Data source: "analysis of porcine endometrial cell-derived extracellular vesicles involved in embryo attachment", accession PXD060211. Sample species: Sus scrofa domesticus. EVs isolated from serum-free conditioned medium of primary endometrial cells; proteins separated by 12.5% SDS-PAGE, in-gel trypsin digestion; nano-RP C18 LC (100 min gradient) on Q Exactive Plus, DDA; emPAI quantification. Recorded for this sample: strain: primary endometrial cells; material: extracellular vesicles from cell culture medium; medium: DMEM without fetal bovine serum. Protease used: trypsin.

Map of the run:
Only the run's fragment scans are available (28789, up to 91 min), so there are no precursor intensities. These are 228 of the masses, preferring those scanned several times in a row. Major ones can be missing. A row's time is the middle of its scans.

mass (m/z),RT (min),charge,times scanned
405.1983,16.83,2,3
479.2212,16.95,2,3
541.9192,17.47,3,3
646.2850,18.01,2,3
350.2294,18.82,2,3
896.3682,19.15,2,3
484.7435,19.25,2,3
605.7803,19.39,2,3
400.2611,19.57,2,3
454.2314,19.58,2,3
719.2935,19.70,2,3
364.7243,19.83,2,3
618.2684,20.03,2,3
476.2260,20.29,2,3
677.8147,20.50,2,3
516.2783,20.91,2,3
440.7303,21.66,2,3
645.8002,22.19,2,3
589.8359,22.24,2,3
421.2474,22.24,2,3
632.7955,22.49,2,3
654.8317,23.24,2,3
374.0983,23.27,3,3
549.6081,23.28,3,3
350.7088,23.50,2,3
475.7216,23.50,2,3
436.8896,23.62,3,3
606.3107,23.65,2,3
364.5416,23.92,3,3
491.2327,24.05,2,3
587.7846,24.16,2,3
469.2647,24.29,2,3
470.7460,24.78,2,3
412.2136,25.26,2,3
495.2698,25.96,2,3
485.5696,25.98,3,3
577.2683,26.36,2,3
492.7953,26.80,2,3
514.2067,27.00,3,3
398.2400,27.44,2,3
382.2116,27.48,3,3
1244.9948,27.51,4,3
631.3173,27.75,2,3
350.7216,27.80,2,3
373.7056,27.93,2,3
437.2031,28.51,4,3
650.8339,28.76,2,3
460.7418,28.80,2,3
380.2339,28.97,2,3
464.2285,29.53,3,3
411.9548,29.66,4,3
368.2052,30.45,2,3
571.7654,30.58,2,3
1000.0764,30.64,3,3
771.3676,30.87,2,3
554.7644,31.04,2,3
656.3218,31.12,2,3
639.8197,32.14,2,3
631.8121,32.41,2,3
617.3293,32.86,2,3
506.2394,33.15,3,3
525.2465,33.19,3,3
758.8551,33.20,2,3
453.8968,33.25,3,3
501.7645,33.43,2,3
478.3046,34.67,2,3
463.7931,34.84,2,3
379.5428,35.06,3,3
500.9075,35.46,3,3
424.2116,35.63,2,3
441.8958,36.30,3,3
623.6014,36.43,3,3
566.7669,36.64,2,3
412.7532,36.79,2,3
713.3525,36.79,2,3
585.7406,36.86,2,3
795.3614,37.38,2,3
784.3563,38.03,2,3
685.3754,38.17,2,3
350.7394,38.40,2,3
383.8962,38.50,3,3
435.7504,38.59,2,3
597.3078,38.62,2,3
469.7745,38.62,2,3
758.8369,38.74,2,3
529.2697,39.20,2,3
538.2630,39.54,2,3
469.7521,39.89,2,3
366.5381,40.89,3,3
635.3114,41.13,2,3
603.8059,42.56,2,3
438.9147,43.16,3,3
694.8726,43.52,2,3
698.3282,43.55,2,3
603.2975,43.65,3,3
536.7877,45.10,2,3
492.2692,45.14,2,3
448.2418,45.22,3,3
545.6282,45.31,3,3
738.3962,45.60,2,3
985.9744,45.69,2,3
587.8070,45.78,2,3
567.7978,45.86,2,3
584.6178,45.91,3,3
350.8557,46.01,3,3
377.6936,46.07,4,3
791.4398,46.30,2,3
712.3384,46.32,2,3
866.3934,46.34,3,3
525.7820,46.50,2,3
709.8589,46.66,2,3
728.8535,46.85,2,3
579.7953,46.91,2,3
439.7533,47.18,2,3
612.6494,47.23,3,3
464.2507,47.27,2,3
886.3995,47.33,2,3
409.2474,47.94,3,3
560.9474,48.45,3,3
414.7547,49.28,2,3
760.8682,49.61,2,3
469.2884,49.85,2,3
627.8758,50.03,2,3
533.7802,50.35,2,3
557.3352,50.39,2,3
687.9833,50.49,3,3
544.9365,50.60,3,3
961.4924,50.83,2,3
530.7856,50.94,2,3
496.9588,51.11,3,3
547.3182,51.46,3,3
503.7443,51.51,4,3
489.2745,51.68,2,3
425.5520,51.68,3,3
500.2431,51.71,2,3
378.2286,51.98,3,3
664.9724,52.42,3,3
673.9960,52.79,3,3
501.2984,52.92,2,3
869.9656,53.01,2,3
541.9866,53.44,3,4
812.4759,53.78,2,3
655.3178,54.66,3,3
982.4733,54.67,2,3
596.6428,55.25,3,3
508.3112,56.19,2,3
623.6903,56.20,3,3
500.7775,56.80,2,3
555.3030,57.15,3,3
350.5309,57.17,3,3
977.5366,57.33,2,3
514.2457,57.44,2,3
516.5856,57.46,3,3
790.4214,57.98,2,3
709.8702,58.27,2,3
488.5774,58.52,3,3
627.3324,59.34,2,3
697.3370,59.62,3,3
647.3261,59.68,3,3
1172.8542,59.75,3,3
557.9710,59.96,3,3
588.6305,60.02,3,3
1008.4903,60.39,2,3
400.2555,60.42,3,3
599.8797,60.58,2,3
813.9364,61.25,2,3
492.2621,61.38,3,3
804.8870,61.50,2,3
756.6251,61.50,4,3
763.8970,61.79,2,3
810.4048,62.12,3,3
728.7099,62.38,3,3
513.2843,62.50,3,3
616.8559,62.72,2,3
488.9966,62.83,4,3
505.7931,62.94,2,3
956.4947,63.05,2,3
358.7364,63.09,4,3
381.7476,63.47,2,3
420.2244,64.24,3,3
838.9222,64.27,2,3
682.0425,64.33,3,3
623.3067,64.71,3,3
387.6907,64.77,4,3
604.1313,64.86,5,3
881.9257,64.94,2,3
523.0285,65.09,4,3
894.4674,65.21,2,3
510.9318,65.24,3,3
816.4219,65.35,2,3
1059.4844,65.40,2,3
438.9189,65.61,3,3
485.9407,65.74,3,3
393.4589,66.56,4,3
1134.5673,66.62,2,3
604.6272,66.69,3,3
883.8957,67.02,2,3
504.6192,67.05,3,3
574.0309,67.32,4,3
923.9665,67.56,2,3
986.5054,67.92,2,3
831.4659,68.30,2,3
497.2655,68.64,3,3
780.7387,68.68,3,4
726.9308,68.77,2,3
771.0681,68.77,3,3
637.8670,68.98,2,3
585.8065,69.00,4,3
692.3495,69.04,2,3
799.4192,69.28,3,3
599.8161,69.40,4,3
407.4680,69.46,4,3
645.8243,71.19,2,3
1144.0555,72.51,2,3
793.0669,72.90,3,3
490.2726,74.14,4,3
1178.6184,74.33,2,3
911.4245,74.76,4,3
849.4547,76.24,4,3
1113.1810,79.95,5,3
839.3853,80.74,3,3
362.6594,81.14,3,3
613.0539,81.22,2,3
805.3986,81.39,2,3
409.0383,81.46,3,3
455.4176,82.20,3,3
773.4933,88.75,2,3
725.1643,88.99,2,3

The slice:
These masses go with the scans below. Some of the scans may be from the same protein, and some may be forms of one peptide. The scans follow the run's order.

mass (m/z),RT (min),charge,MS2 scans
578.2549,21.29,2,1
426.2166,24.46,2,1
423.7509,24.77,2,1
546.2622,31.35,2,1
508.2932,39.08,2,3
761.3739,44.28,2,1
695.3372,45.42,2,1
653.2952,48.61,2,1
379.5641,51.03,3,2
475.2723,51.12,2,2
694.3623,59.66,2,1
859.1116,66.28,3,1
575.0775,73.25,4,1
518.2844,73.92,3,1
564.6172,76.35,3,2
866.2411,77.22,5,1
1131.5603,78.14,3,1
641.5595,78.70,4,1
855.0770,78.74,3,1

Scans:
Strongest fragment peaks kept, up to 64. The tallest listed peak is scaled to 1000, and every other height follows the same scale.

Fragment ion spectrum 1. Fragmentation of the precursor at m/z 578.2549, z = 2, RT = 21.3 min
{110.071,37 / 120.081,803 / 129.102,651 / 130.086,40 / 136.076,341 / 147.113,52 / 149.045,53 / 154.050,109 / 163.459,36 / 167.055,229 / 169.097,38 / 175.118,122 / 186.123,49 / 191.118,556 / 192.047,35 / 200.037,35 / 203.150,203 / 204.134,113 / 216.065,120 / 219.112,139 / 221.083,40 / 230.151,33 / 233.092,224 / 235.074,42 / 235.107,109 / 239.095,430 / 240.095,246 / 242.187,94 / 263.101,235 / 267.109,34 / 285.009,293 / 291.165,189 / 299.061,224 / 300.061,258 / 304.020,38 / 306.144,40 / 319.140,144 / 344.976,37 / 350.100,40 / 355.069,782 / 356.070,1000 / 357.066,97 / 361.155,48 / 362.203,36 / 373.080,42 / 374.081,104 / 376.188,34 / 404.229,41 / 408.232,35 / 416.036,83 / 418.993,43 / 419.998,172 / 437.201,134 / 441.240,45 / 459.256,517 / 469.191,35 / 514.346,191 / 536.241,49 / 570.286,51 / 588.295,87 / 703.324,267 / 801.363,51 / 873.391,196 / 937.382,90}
Fragment matches: 147.113 y1, 204.134 y2, 291.165 y3, 362.203 y4, 459.256 y5, 588.295 y6, 703.324 y7, 937.382 y9, 219.112 b2, 306.144 b3, 129.102 y1-H2O, 130.086 y1-NH3, 186.123 y2-H2O, 441.240 y5-H2O, 570.286 y6-H2O, 873.391 y9-CH4SO, 191.118 a2, 350.100 int. SM[+15.9949]D, 120.081 Imm-F
Proposed peptide: AFSM[+15.9949]DEPASGK - confident, 99%

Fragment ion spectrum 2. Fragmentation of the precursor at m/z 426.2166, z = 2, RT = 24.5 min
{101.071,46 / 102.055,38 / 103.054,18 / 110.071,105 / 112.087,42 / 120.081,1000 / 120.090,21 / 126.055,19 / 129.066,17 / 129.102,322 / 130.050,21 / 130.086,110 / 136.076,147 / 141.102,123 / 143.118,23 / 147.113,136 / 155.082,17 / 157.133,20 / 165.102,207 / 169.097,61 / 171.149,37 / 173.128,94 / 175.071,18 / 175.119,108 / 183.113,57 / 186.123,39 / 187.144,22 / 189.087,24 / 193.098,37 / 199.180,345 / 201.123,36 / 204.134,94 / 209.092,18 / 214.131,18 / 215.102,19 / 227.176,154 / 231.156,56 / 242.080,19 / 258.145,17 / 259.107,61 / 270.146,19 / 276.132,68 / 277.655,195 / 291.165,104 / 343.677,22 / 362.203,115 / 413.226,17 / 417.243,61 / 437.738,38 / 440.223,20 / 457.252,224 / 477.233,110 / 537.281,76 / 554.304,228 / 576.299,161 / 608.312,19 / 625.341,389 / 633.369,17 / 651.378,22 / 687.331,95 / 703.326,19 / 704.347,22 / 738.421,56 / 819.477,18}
Fragment matches: 147.113 y1, 204.134 y2, 291.165 y3, 362.203 y4, 477.233 y5, 576.299 y6, 704.347 y7, 276.132 b2, 129.102 y1-H2O, 130.086 y1-NH3, 186.123 y2-H2O, 687.331 y7-NH3, 343.677 y7-H2O²⁺, 259.107 b2-NH3, 101.071 Imm-Q, 120.081 Imm-F
Proposed peptide: FQVDASGK - confident, 99%

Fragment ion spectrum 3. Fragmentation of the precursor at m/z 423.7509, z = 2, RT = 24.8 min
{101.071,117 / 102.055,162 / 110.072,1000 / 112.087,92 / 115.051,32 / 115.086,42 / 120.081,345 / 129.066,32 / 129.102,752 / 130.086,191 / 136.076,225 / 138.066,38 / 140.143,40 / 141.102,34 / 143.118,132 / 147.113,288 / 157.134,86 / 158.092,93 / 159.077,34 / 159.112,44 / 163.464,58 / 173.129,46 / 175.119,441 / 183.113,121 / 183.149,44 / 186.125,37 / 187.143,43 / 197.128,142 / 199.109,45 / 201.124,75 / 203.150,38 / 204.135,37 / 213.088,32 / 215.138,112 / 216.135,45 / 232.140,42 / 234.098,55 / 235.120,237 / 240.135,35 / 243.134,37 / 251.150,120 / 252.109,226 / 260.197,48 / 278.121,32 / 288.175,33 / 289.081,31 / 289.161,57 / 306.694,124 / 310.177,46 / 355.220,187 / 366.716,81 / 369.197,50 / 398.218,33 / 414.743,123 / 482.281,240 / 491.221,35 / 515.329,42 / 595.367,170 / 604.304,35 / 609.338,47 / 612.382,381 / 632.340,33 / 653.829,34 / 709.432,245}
Fragment matches: 175.119 y1, 515.329 y4, 612.382 y5, 306.694 y5²⁺, 709.432 y6, 355.220 y6²⁺, 235.120 b2, 158.092 y1-NH3, 414.743 prec-H2O²⁺, 101.071 Imm-Q, 110.072 Imm-H, 112.087 Imm-R-NH3
Proposed peptide: HPPLQVR - probable, 85%

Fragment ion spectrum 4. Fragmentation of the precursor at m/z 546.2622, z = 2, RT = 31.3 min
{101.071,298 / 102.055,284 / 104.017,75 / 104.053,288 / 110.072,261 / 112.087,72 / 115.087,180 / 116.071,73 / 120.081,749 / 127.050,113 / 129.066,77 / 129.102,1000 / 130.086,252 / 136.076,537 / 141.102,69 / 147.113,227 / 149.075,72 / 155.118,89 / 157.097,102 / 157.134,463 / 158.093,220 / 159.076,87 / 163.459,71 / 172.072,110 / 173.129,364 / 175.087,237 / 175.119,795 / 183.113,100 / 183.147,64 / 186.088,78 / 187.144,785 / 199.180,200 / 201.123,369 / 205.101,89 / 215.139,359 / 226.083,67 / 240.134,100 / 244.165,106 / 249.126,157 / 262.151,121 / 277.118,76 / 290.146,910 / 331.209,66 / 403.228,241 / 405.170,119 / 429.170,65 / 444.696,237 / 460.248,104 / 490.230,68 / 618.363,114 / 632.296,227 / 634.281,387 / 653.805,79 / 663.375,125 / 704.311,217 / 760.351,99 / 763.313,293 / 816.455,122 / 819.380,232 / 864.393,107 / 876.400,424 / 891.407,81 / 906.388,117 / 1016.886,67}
Fragment matches: 147.113 y1, 244.165 y2, 634.281 y6, 819.380 y8, 906.388 y9, 129.102 y1-H2O, 130.086 y1-NH3, 444.696 y9-H2O²⁺, 249.126 b6-H2O²⁺, 101.071 Imm-Q, 102.055 Imm-E, 104.053 Imm-M
Proposed peptide: KGSQGGM[+15.9949]EGPK - possible, 50%

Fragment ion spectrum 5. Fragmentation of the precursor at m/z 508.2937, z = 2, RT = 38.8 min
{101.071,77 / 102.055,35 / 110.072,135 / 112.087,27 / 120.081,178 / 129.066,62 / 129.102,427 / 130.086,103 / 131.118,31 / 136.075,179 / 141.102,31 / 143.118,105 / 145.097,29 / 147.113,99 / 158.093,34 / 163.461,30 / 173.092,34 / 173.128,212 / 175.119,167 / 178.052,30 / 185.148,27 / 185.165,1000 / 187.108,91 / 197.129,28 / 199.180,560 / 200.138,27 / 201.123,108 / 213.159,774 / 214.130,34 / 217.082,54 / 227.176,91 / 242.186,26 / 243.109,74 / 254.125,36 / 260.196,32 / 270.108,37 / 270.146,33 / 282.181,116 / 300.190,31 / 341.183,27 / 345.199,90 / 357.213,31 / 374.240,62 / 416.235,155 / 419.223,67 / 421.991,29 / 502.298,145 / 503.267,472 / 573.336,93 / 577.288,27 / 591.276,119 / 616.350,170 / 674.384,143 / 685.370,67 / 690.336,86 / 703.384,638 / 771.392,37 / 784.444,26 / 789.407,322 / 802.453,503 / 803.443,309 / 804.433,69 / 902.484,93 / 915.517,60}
Fragment matches: 147.113 y1, 260.196 y2, 374.240 y3, 502.298 y5, 573.336 y6, 674.384 y7, 789.407 y8, 902.484 y9, 227.176 b2, 129.102 y1-H2O, 130.086 y1-NH3, 242.186 y2-H2O, 357.213 y3-NH3, 771.392 y8-H2O, 199.180 a2
Proposed peptide: LLDTAGANLK - confident, 99%

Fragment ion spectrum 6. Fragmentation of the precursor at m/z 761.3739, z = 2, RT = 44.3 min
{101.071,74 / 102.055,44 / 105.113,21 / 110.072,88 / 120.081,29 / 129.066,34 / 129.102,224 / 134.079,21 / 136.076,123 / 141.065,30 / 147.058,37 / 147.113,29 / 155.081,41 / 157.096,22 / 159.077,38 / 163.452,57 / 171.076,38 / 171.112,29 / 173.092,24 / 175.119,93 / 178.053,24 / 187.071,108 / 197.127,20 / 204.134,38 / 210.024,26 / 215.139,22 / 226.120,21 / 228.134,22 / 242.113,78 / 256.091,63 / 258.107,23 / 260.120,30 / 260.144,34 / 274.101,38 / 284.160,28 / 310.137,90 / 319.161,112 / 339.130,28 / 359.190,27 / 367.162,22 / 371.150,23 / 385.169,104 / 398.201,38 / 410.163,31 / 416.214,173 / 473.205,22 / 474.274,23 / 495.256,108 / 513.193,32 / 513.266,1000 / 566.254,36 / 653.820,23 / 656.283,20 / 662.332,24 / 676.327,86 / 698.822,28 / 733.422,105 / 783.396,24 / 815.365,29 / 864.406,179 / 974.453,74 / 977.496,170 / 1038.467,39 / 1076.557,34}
Fragment matches: 147.113 y1, 204.134 y2, 319.161 y3, 416.214 y4, 513.266 y5, 676.327 y6, 864.406 y8, 977.496 y9, 1076.557 y10, 187.071 b2, 274.101 b3, 129.102 y1-H2O, 398.201 y4-H2O, 256.091 b3-H2O, 159.077 a2, 155.081 int. TA-H2O, 171.112 int. AV, 173.092 int. TA, 310.137 int. PPN[+0.9840], 359.190 int. STAV, 367.162 int. PPN[+0.9840]G, 473.205 int. YPPN[+0.9840], 102.055 Imm-E, 136.076 Imm-Y
Proposed peptide: GESTAVLSTYPPN[+0.9840]GK - confident, 98%

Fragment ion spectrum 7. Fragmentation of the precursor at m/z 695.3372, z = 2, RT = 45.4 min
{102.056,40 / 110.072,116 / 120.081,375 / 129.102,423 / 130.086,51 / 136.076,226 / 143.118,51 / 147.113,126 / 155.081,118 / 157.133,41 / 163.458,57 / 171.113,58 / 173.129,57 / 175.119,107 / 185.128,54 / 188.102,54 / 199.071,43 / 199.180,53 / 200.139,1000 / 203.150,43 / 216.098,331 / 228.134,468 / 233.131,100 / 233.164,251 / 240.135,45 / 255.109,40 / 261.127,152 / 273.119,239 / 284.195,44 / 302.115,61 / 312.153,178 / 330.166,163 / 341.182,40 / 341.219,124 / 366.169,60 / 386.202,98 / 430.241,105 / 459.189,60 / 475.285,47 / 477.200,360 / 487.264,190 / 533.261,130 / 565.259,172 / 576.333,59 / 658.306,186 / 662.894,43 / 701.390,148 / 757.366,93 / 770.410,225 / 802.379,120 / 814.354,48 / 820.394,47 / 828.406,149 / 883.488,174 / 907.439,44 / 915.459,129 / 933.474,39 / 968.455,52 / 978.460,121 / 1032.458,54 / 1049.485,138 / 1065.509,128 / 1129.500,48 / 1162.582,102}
Fragment matches: 147.113 y1, 658.306 y6, 757.366 y7, 828.406 y8, 1032.458 y10, 1129.500 y11, 565.259 y11²⁺, 129.102 y1-H2O, 130.086 y1-NH3, 1065.509 y11-CH4SO, 533.261 y11-CH4SO²⁺, 233.164 a2, 120.081 Imm-F, 136.076 Imm-Y
Proposed peptide: FLPGM[+15.9949]AVSYSSSK - confident, 99%

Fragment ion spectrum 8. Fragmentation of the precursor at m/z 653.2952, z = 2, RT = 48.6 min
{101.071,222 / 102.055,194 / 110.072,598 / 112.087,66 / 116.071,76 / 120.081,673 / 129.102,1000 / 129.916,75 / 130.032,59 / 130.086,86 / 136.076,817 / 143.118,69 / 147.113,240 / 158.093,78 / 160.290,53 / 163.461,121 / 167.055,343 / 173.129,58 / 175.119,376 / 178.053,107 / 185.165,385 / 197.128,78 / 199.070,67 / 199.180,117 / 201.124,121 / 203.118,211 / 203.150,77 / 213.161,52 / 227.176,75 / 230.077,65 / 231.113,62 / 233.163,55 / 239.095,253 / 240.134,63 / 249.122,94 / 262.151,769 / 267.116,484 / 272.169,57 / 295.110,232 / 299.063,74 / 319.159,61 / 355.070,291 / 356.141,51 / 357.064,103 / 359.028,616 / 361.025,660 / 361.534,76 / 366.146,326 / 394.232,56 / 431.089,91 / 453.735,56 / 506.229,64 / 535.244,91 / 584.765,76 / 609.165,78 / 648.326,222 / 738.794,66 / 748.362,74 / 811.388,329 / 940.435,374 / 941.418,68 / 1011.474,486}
Fragment matches: 175.119 y1, 262.151 y2, 535.244 y5, 648.326 y6, 811.388 y7, 940.435 y8, 1011.474 y9, 295.110 b2, 366.146 b3, 158.093 y1-NH3, 231.113 b2-CH4SO, 267.116 a2, 102.055 Imm-E, 112.087 Imm-R-NH3, 120.081 Imm-F, 136.076 Imm-Y
Proposed peptide: M[+15.9949]FAEYLASDSR - confident, 99%

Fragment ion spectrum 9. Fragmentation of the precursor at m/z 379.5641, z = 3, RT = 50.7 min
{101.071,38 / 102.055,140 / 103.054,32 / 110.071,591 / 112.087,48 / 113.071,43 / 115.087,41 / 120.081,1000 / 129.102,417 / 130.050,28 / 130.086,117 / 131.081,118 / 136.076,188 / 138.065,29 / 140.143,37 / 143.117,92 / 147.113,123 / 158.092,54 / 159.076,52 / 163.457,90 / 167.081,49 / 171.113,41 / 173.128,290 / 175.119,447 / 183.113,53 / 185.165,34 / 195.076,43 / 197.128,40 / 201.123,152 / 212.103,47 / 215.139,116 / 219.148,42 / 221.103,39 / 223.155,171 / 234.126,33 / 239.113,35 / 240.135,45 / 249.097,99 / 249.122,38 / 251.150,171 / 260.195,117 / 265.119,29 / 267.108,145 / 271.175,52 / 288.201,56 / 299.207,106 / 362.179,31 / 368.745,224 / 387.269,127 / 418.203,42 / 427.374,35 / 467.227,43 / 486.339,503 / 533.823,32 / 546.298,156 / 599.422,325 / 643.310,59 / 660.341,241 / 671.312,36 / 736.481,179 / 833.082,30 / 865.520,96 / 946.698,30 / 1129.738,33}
Fragment matches: 175.119 y1, 288.201 y2, 387.269 y3, 486.339 y4, 599.422 y5, 736.481 y6, 368.745 y6²⁺, 865.520 y7, 159.076 b2, 158.092 y1-NH3, 271.175 y2-NH3, 131.081 a2, 467.227 int. SLEH, 102.055 Imm-E, 110.071 Imm-H, 112.087 Imm-R-NH3
Proposed peptide: ASLEHIVVIR - confident, 99%

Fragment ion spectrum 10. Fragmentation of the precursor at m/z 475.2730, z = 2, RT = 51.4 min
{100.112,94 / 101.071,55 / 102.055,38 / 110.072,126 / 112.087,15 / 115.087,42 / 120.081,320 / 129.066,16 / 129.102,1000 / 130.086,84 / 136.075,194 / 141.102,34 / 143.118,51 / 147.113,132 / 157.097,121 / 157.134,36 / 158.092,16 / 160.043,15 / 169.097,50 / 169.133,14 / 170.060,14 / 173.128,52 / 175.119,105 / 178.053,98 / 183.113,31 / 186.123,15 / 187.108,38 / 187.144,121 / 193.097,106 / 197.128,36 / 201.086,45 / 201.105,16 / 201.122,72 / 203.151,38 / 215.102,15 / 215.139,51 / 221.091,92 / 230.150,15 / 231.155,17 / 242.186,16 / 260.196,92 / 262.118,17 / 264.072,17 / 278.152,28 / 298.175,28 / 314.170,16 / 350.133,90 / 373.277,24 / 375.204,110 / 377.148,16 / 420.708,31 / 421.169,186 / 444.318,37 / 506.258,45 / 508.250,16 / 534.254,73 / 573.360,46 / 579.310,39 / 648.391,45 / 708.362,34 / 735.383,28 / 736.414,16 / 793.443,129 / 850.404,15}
Fragment matches: 147.113 y1, 260.196 y2, 373.277 y3, 444.318 y4, 573.360 y5, 736.414 y6, 793.443 y7, 157.097 b2, 130.086 y1-NH3, 242.186 y2-H2O, 129.102 a2, 186.123 a3, 193.097 int. GY-CO, 201.086 int. EA, 221.091 int. GY, 314.170 int. EAI, 350.133 int. GYE, 421.169 int. GYEA, 102.055 Imm-E, 136.075 Imm-Y
Proposed peptide: GVGYEAILK - confident, 99%

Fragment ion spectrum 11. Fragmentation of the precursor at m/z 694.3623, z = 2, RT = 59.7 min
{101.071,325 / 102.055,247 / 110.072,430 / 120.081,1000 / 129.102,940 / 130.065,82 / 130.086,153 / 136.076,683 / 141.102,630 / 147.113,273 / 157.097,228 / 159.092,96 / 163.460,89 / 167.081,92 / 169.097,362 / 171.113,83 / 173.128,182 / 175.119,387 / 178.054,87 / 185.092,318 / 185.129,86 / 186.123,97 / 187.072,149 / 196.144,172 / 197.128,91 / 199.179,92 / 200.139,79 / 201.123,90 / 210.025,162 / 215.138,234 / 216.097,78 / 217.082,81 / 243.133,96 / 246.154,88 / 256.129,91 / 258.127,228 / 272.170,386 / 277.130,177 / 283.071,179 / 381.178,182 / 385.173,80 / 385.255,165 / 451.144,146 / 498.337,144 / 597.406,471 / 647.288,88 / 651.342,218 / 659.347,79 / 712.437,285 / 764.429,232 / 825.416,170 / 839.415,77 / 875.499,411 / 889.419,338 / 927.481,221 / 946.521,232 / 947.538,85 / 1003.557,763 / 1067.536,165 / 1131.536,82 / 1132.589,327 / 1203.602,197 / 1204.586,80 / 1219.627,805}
Fragment matches: 175.119 y1, 272.170 y2, 385.255 y3, 498.337 y4, 597.406 y5, 712.437 y6, 875.499 y7, 946.521 y8, 1003.557 y9, 1132.589 y10, 1219.627 y11, 169.097 b2, 256.129 b3, 385.173 b4, 141.102 a2, 157.097 int. PS-CO, 167.081 int. PS-H2O, 185.092 int. PS, 187.072 int. EG, 217.082 int. SE, 102.055 Imm-E, 136.076 Imm-Y
Proposed peptide: APSEGAYDVILPR - confident, 99%

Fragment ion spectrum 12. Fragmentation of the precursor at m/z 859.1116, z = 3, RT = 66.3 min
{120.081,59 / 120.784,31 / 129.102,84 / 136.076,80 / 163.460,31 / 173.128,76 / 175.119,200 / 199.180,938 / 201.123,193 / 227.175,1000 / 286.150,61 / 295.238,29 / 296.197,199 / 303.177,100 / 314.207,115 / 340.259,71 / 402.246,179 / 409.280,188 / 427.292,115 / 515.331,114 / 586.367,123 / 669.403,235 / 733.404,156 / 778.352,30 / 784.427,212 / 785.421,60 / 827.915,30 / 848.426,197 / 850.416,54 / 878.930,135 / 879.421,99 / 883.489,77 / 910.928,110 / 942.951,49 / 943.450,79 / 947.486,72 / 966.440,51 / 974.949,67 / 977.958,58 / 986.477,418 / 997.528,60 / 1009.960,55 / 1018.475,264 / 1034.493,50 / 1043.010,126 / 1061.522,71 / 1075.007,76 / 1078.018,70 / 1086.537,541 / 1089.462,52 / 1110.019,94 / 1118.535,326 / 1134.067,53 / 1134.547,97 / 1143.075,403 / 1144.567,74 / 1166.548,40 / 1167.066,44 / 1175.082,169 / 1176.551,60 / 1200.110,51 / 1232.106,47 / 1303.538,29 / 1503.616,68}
Fragment matches: 175.119 y1, 303.177 y2, 402.246 y3, 515.331 y4, 586.367 y5, 733.404 y6, 848.426 y7, 947.486 y8, 910.928 y16²⁺, 974.949 y17²⁺, 1018.475 y18²⁺, 1075.007 y19²⁺, 1118.535 y20²⁺, 1175.082 y21²⁺, 227.175 b2, 340.259 b3, 427.292 b4, 286.150 y2-NH3, 669.403 y6-CH4SO, 784.427 y7-CH4SO, 1144.567 y10-H2O, 878.930 y16-CH4SO²⁺, 966.440 y17-NH3²⁺, 1009.960 y18-NH3²⁺, 1086.537 y20-CH4SO²⁺, 1110.019 y20-NH3²⁺, 1143.075 y21-CH4SO²⁺, 1166.548 y21-NH3²⁺, 409.280 b4-H2O, 986.477 b18-H2O²⁺, 199.180 a2, 173.128 int. IS-CO, 201.123 int. IS, 296.197 int. LIS-H2O, 314.207 int. LIS
Proposed peptide: LLISLSQGNRDESTNVDM[+15.9949]ALVQR - confident, 99%

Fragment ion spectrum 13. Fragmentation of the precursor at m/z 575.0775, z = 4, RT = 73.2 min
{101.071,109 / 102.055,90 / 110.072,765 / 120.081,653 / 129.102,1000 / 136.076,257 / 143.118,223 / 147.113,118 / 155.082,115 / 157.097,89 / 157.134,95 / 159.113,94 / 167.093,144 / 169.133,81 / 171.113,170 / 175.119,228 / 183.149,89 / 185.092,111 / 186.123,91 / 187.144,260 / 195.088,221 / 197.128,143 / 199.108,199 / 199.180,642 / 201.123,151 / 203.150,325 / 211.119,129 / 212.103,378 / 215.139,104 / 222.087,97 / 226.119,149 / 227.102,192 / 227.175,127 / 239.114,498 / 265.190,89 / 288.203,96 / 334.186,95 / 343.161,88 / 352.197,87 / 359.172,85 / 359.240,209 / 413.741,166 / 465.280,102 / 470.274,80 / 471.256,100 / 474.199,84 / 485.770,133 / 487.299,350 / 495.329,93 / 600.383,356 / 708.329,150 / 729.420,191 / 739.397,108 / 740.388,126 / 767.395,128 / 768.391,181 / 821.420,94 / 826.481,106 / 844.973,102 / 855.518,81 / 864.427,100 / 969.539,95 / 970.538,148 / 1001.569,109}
Fragment matches: 175.119 y1, 288.203 y2, 359.240 y3, 487.299 y4, 600.383 y5, 729.420 y6, 826.481 y7, 413.741 y7²⁺, 1001.569 b9, 470.274 y4-NH3, 343.161 int. PSSA, 101.071 Imm-Q, 102.055 Imm-E, 120.081 Imm-F
Proposed peptide: KFGVVLDEIKPSSAPELQAIR - probable, 90%

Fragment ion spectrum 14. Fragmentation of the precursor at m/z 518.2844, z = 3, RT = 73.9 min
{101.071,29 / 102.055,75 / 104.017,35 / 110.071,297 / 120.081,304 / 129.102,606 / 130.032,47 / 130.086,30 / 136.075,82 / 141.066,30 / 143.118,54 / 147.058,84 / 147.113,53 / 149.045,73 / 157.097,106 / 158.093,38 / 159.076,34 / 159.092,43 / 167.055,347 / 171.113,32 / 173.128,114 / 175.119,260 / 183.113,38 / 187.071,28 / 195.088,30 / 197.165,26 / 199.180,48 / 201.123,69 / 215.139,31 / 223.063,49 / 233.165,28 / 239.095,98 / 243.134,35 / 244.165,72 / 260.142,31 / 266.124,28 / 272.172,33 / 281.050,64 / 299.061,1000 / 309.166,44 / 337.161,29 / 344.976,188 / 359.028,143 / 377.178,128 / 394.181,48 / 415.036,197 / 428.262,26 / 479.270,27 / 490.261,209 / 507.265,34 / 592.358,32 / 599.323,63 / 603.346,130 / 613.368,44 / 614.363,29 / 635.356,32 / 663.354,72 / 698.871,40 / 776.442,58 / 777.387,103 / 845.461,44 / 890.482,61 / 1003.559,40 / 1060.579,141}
Fragment matches: 175.119 y1, 377.178 y3, 490.261 y4, 603.346 y5, 777.387 y6, 890.482 y7, 1003.559 y8, 1060.579 y9, 599.323 y10²⁺, 698.871 y13²⁺, 157.097 b2, 663.354 b8, 776.442 b9, 158.093 y1-NH3, 129.102 a2, 266.124 int. GAH, 337.161 int. AGAH, 110.071 Imm-H
Proposed peptide: GVAGAHGLLC[+71.0371]LLSDR - probable, 90%

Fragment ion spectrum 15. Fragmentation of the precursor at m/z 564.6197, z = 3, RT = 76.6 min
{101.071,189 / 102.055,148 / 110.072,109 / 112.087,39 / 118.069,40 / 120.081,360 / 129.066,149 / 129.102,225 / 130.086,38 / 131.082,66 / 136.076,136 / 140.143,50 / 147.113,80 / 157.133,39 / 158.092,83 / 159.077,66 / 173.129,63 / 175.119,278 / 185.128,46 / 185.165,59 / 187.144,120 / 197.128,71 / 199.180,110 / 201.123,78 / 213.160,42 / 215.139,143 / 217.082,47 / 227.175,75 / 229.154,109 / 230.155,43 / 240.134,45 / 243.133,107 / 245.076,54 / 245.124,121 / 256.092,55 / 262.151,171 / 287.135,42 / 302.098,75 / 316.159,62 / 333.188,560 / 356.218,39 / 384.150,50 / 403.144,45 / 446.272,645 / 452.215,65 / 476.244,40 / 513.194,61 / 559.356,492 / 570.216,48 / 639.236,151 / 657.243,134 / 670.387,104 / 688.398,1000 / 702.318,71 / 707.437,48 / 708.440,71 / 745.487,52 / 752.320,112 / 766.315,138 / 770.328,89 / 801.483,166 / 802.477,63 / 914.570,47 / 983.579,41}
Fragment matches: 175.119 y1, 262.151 y2, 333.188 y3, 446.272 y4, 559.356 y5, 688.398 y6, 801.483 y7, 914.570 y8, 129.066 b2, 287.135 b4, 245.124 y2-NH3, 316.159 y3-NH3, 670.387 y6-H2O, 384.150 b5-H2O, 513.194 b6-H2O, 101.071 a2, 158.092 a3, 131.082 int. GT-CO, 157.133 int. LA-CO, 159.077 int. GT, 185.128 int. LA, 199.180 int. LI-CO, 215.139 int. IE-CO, 217.082 int. TD, 227.175 int. LI, 243.133 int. IE, 245.076 int. DE, 356.218 int. LIE, 403.144 int. GTDE, 102.055 Imm-E, 112.087 Imm-R-NH3
Proposed peptide: GAGTDEAC[+71.0371]LIEILASR with an M+2 precursor - probable, 90%

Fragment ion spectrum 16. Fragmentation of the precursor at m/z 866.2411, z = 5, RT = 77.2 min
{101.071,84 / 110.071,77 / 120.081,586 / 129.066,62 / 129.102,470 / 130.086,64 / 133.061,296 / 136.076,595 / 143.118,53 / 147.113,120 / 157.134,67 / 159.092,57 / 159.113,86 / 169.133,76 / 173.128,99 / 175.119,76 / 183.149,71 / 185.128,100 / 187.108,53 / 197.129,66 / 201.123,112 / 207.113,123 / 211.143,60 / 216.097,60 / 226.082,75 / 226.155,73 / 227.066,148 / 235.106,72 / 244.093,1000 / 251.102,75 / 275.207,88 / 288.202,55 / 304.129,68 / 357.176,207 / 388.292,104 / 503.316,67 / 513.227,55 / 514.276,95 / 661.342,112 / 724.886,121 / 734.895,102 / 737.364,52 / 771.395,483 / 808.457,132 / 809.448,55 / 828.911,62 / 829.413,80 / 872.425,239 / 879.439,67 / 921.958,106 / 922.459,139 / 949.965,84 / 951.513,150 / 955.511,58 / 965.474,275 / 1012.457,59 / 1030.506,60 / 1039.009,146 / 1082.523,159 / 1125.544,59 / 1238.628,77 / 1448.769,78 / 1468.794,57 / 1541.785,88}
Fragment matches: 147.113 y1, 275.207 y2, 388.292 y3, 503.316 y4, 951.513 y8, 1541.785 y13, 771.395 y13²⁺, 828.911 y14²⁺, 872.425 y15²⁺, 921.958 y16²⁺, 965.474 y17²⁺, 1039.009 y18²⁺, 1082.523 y19²⁺, 244.093 b2, 357.176 b3, 1125.544 b31³⁺, 129.102 y1-H2O, 130.086 y1-NH3, 226.082 b2-H2O, 227.066 b2-NH3, 513.227 b5-H2O, 216.097 a2, 157.134 int. AL-CO, 159.113 int. VS-CO, 169.133 int. PV-CO, 173.128 int. IS-CO, 185.128 int. AL, 187.108 int. VS, 197.129 int. PV, 201.123 int. IS, 207.113 int. SF-CO, 226.155 int. PK, 235.106 int. SF, 251.102 int. YS, 661.342 int. PGLM[+15.9949]VF, 101.071 Imm-Q, 120.081 Imm-F, 136.076 Imm-Y, 829.413 y14²⁺+i, 922.459 y16²⁺+i
Proposed peptide: DQISSPGLM[+15.9949]VFPKPVSALDYSFSVSDPDSYKGYIDDLKK with an M+2 precursor - likely, 75% or DQISSP[+15.9949]GLMVFPKPVSALDYSFSVSDPDSYKGYIDDLKK with an M+2 precursor - unlikely, 15%
Positional isomers that this scan does not fully resolve.

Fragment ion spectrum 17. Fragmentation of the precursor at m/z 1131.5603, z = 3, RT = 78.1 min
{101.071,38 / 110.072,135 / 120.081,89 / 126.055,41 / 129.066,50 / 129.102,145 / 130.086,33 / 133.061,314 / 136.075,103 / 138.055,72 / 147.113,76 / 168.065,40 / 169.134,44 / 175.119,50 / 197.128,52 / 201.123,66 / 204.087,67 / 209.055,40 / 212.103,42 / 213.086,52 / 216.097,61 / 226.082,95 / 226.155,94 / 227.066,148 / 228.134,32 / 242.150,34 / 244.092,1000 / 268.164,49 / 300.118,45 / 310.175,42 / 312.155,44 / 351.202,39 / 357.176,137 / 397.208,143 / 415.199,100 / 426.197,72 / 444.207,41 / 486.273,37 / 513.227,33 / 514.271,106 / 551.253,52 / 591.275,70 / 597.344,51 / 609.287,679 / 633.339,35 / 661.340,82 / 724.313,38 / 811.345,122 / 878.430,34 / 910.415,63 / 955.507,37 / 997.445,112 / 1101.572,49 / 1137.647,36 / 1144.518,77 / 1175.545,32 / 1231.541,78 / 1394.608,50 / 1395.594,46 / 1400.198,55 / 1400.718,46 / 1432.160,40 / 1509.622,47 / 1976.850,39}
Fragment matches: 147.113 y1, 310.175 y2, 397.208 y3, 609.287 y5, 724.313 y6, 811.345 y7, 910.415 y8, 997.445 y9, 1144.518 y10, 1231.541 y11, 1394.608 y12, 1509.622 y13, 244.092 b2, 357.176 b3, 444.207 b4, 129.102 y1-H2O, 130.086 y1-NH3, 591.275 y5-H2O, 226.082 b2-H2O, 227.066 b2-NH3, 426.197 b4-H2O, 513.227 b5-H2O, 216.097 a2, 169.134 int. PV-CO, 197.128 int. PV, 201.123 int. IS, 213.086 int. DP, 226.155 int. PK, 242.150 int. QI, 268.164 int. PGL, 300.118 int. SDP, 415.199 int. PGLM[+15.9949], 514.271 int. PGLM[+15.9949]V, 661.340 int. PGLM[+15.9949]VF, 101.071 Imm-Q, 120.081 Imm-F, 136.075 Imm-Y
Proposed peptide: DQISSPGLM[+15.9949]VFPKPVSALDYSFSVSDPDSYK - likely, 70% or DQISSP[+15.9949]GLMVFPKPVSALDYSFSVSDPDSYK - unlikely, 15%
Positional isomers that this scan does not fully resolve.

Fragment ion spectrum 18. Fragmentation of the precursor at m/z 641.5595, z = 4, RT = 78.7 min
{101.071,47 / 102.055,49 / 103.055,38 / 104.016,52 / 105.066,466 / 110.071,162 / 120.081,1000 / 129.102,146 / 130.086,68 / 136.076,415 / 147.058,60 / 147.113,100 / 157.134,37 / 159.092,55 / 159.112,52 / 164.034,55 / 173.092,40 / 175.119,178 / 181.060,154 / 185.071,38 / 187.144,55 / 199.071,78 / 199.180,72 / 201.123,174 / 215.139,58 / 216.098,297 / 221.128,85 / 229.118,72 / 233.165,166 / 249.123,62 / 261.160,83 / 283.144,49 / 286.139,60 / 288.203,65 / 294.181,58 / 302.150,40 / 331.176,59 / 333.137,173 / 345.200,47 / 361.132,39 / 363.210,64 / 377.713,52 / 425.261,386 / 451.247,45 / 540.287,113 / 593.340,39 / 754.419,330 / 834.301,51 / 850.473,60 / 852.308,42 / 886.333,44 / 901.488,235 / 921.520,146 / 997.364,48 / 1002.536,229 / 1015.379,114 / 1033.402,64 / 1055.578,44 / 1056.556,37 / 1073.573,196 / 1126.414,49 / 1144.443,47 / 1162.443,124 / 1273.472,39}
Fragment matches: 175.119 y1, 288.203 y2, 425.261 y3, 540.287 y4, 754.419 y6, 377.713 y6²⁺, 901.488 y7, 451.247 y7²⁺, 1002.536 y8, 1073.573 y9, 216.098 b2, 1056.556 y9-NH3, 199.071 b2-NH3, 886.333 b8-H2O, 173.092 int. AT, 187.144 int. IT-CO, 215.139 int. IT, 221.128 int. TF-CO, 233.165 int. FI-CO, 249.123 int. TF, 261.160 int. FI, 101.071 Imm-Q, 102.055 Imm-E, 110.071 Imm-H, 120.081 Imm-F, 136.076 Imm-Y
Proposed peptide: SQEGYDHSYYFIATFITDHIR - probable, 90%

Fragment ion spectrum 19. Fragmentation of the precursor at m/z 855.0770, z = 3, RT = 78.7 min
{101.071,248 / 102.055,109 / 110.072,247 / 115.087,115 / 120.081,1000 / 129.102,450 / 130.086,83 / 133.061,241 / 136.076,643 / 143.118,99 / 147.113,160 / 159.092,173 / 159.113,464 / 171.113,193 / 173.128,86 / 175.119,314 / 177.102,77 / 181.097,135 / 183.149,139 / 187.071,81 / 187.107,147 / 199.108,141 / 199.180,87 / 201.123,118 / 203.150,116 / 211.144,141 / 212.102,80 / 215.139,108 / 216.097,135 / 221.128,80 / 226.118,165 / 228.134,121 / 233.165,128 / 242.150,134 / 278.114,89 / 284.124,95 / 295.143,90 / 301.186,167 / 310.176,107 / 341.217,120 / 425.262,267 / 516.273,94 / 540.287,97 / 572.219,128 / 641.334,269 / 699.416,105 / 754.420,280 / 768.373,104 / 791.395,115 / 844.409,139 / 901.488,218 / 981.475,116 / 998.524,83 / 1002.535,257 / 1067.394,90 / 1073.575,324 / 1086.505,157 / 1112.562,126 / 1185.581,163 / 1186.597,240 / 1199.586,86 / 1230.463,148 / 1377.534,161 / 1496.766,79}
Same neutral mass as scan 18, in a different charge state and at about the same time. Recurring here: scan 18's b2, y1, y3, y4, y6, y7, y8 and y9.
Fragment matches: 175.119 y1, 425.262 y3, 540.287 y4, 641.334 y5, 754.420 y6, 901.488 y7, 1002.535 y8, 1073.575 y9, 1496.766 y12, 216.097 b2, 1067.394 b9, 1230.463 b10, 1377.534 b11, 187.071 int. EG, 215.139 int. IT, 101.071 Imm-Q, 102.055 Imm-E, 110.072 Imm-H, 120.081 Imm-F, 136.076 Imm-Y
Proposed peptide: SQEGYDHSYYFIATFITDHIR - probable, 90%

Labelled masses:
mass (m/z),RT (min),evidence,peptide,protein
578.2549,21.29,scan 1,AFSM[+15.9949]DEPASGK,GPRC5C
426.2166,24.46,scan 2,FQVDASGK,Uncharacterized protein (A0A4X1W5U9)
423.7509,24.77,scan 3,HPPLQVR,ITIH4
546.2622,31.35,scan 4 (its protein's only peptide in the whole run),KGSQGGM[+15.9949]EGPK (uncertain),"CCDC188, if the peptide is right (rests on one peptide)"
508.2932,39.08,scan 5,LLDTAGANLK,GRHPR
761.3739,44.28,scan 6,GESTAVLSTYPPN[+0.9840]GK,ATP1B3
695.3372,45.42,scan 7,FLPGM[+15.9949]AVSYSSSK,SRM
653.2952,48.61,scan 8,M[+15.9949]FAEYLASDSR,COPE
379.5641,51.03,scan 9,ASLEHIVVIR,ITIH4
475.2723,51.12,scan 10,GVGYEAILK,GPRC5C
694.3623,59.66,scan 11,APSEGAYDVILPR,GPRC5C
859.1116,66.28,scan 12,LLISLSQGNRDESTNVDM[+15.9949]ALVQR,Annexin (A0A480XZU6)
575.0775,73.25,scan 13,KFGVVLDEIKPSSAPELQAIR,COPE
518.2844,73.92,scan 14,GVAGAHGLLC[+71.0371]LLSDR,GRHPR
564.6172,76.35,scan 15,GAGTDEAC[+71.0371]LIEILASR with an M+2 precursor,Annexin (A0A480XZU6)
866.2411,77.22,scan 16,DQISSPGLM[+15.9949]VFPKPVSALDYSFSVSDPDSYKGYIDDLKK with an M+2 precursor (site uncertain),ATP1B3
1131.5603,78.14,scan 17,DQISSPGLM[+15.9949]VFPKPVSALDYSFSVSDPDSYK (site uncertain),ATP1B3
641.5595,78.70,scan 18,SQEGYDHSYYFIATFITDHIR,ESD
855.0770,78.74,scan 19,SQEGYDHSYYFIATFITDHIR,ESD

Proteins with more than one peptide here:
- Scans 1, 10 and 11: 3 peptides of G protein-coupled receptor class C group 5 member C (GPRC5C, A0A287BM30). These scans cover residues 367-375, 388-398 and 427-439 of its 487 residues.
- Scans 3 and 9: 2 peptides of Inter-alpha-trypsin inhibitor heavy chain H4 (ITIH4, P79263). These scans cover residues 780-796 of its 921 residues.
- Scans 5 and 14: 2 peptides of Glyoxylate reductase/hydroxypyruvate reductase (GRHPR, A0A4X1VCF5). These scans cover residues 48-62 and 67-76 of its 328 residues.
- Scans 6, 16 and 17: 3 peptides of Sodium/potassium-transporting ATPase subunit beta (ATP1B3, A0A0B8RT78). These scans cover residues 74-112 and 195-209 of its 279 residues.
- Scans 8 and 13: 2 peptides of Coatomer subunit epsilon (COPE, A0A8D1IM92). These scans cover residues 65-96 of its 560 residues.
- Scans 12 and 15: 2 peptides of Annexin (A0A480XZU6). These scans cover residues 366-381 and 416-438 of its 584 residues.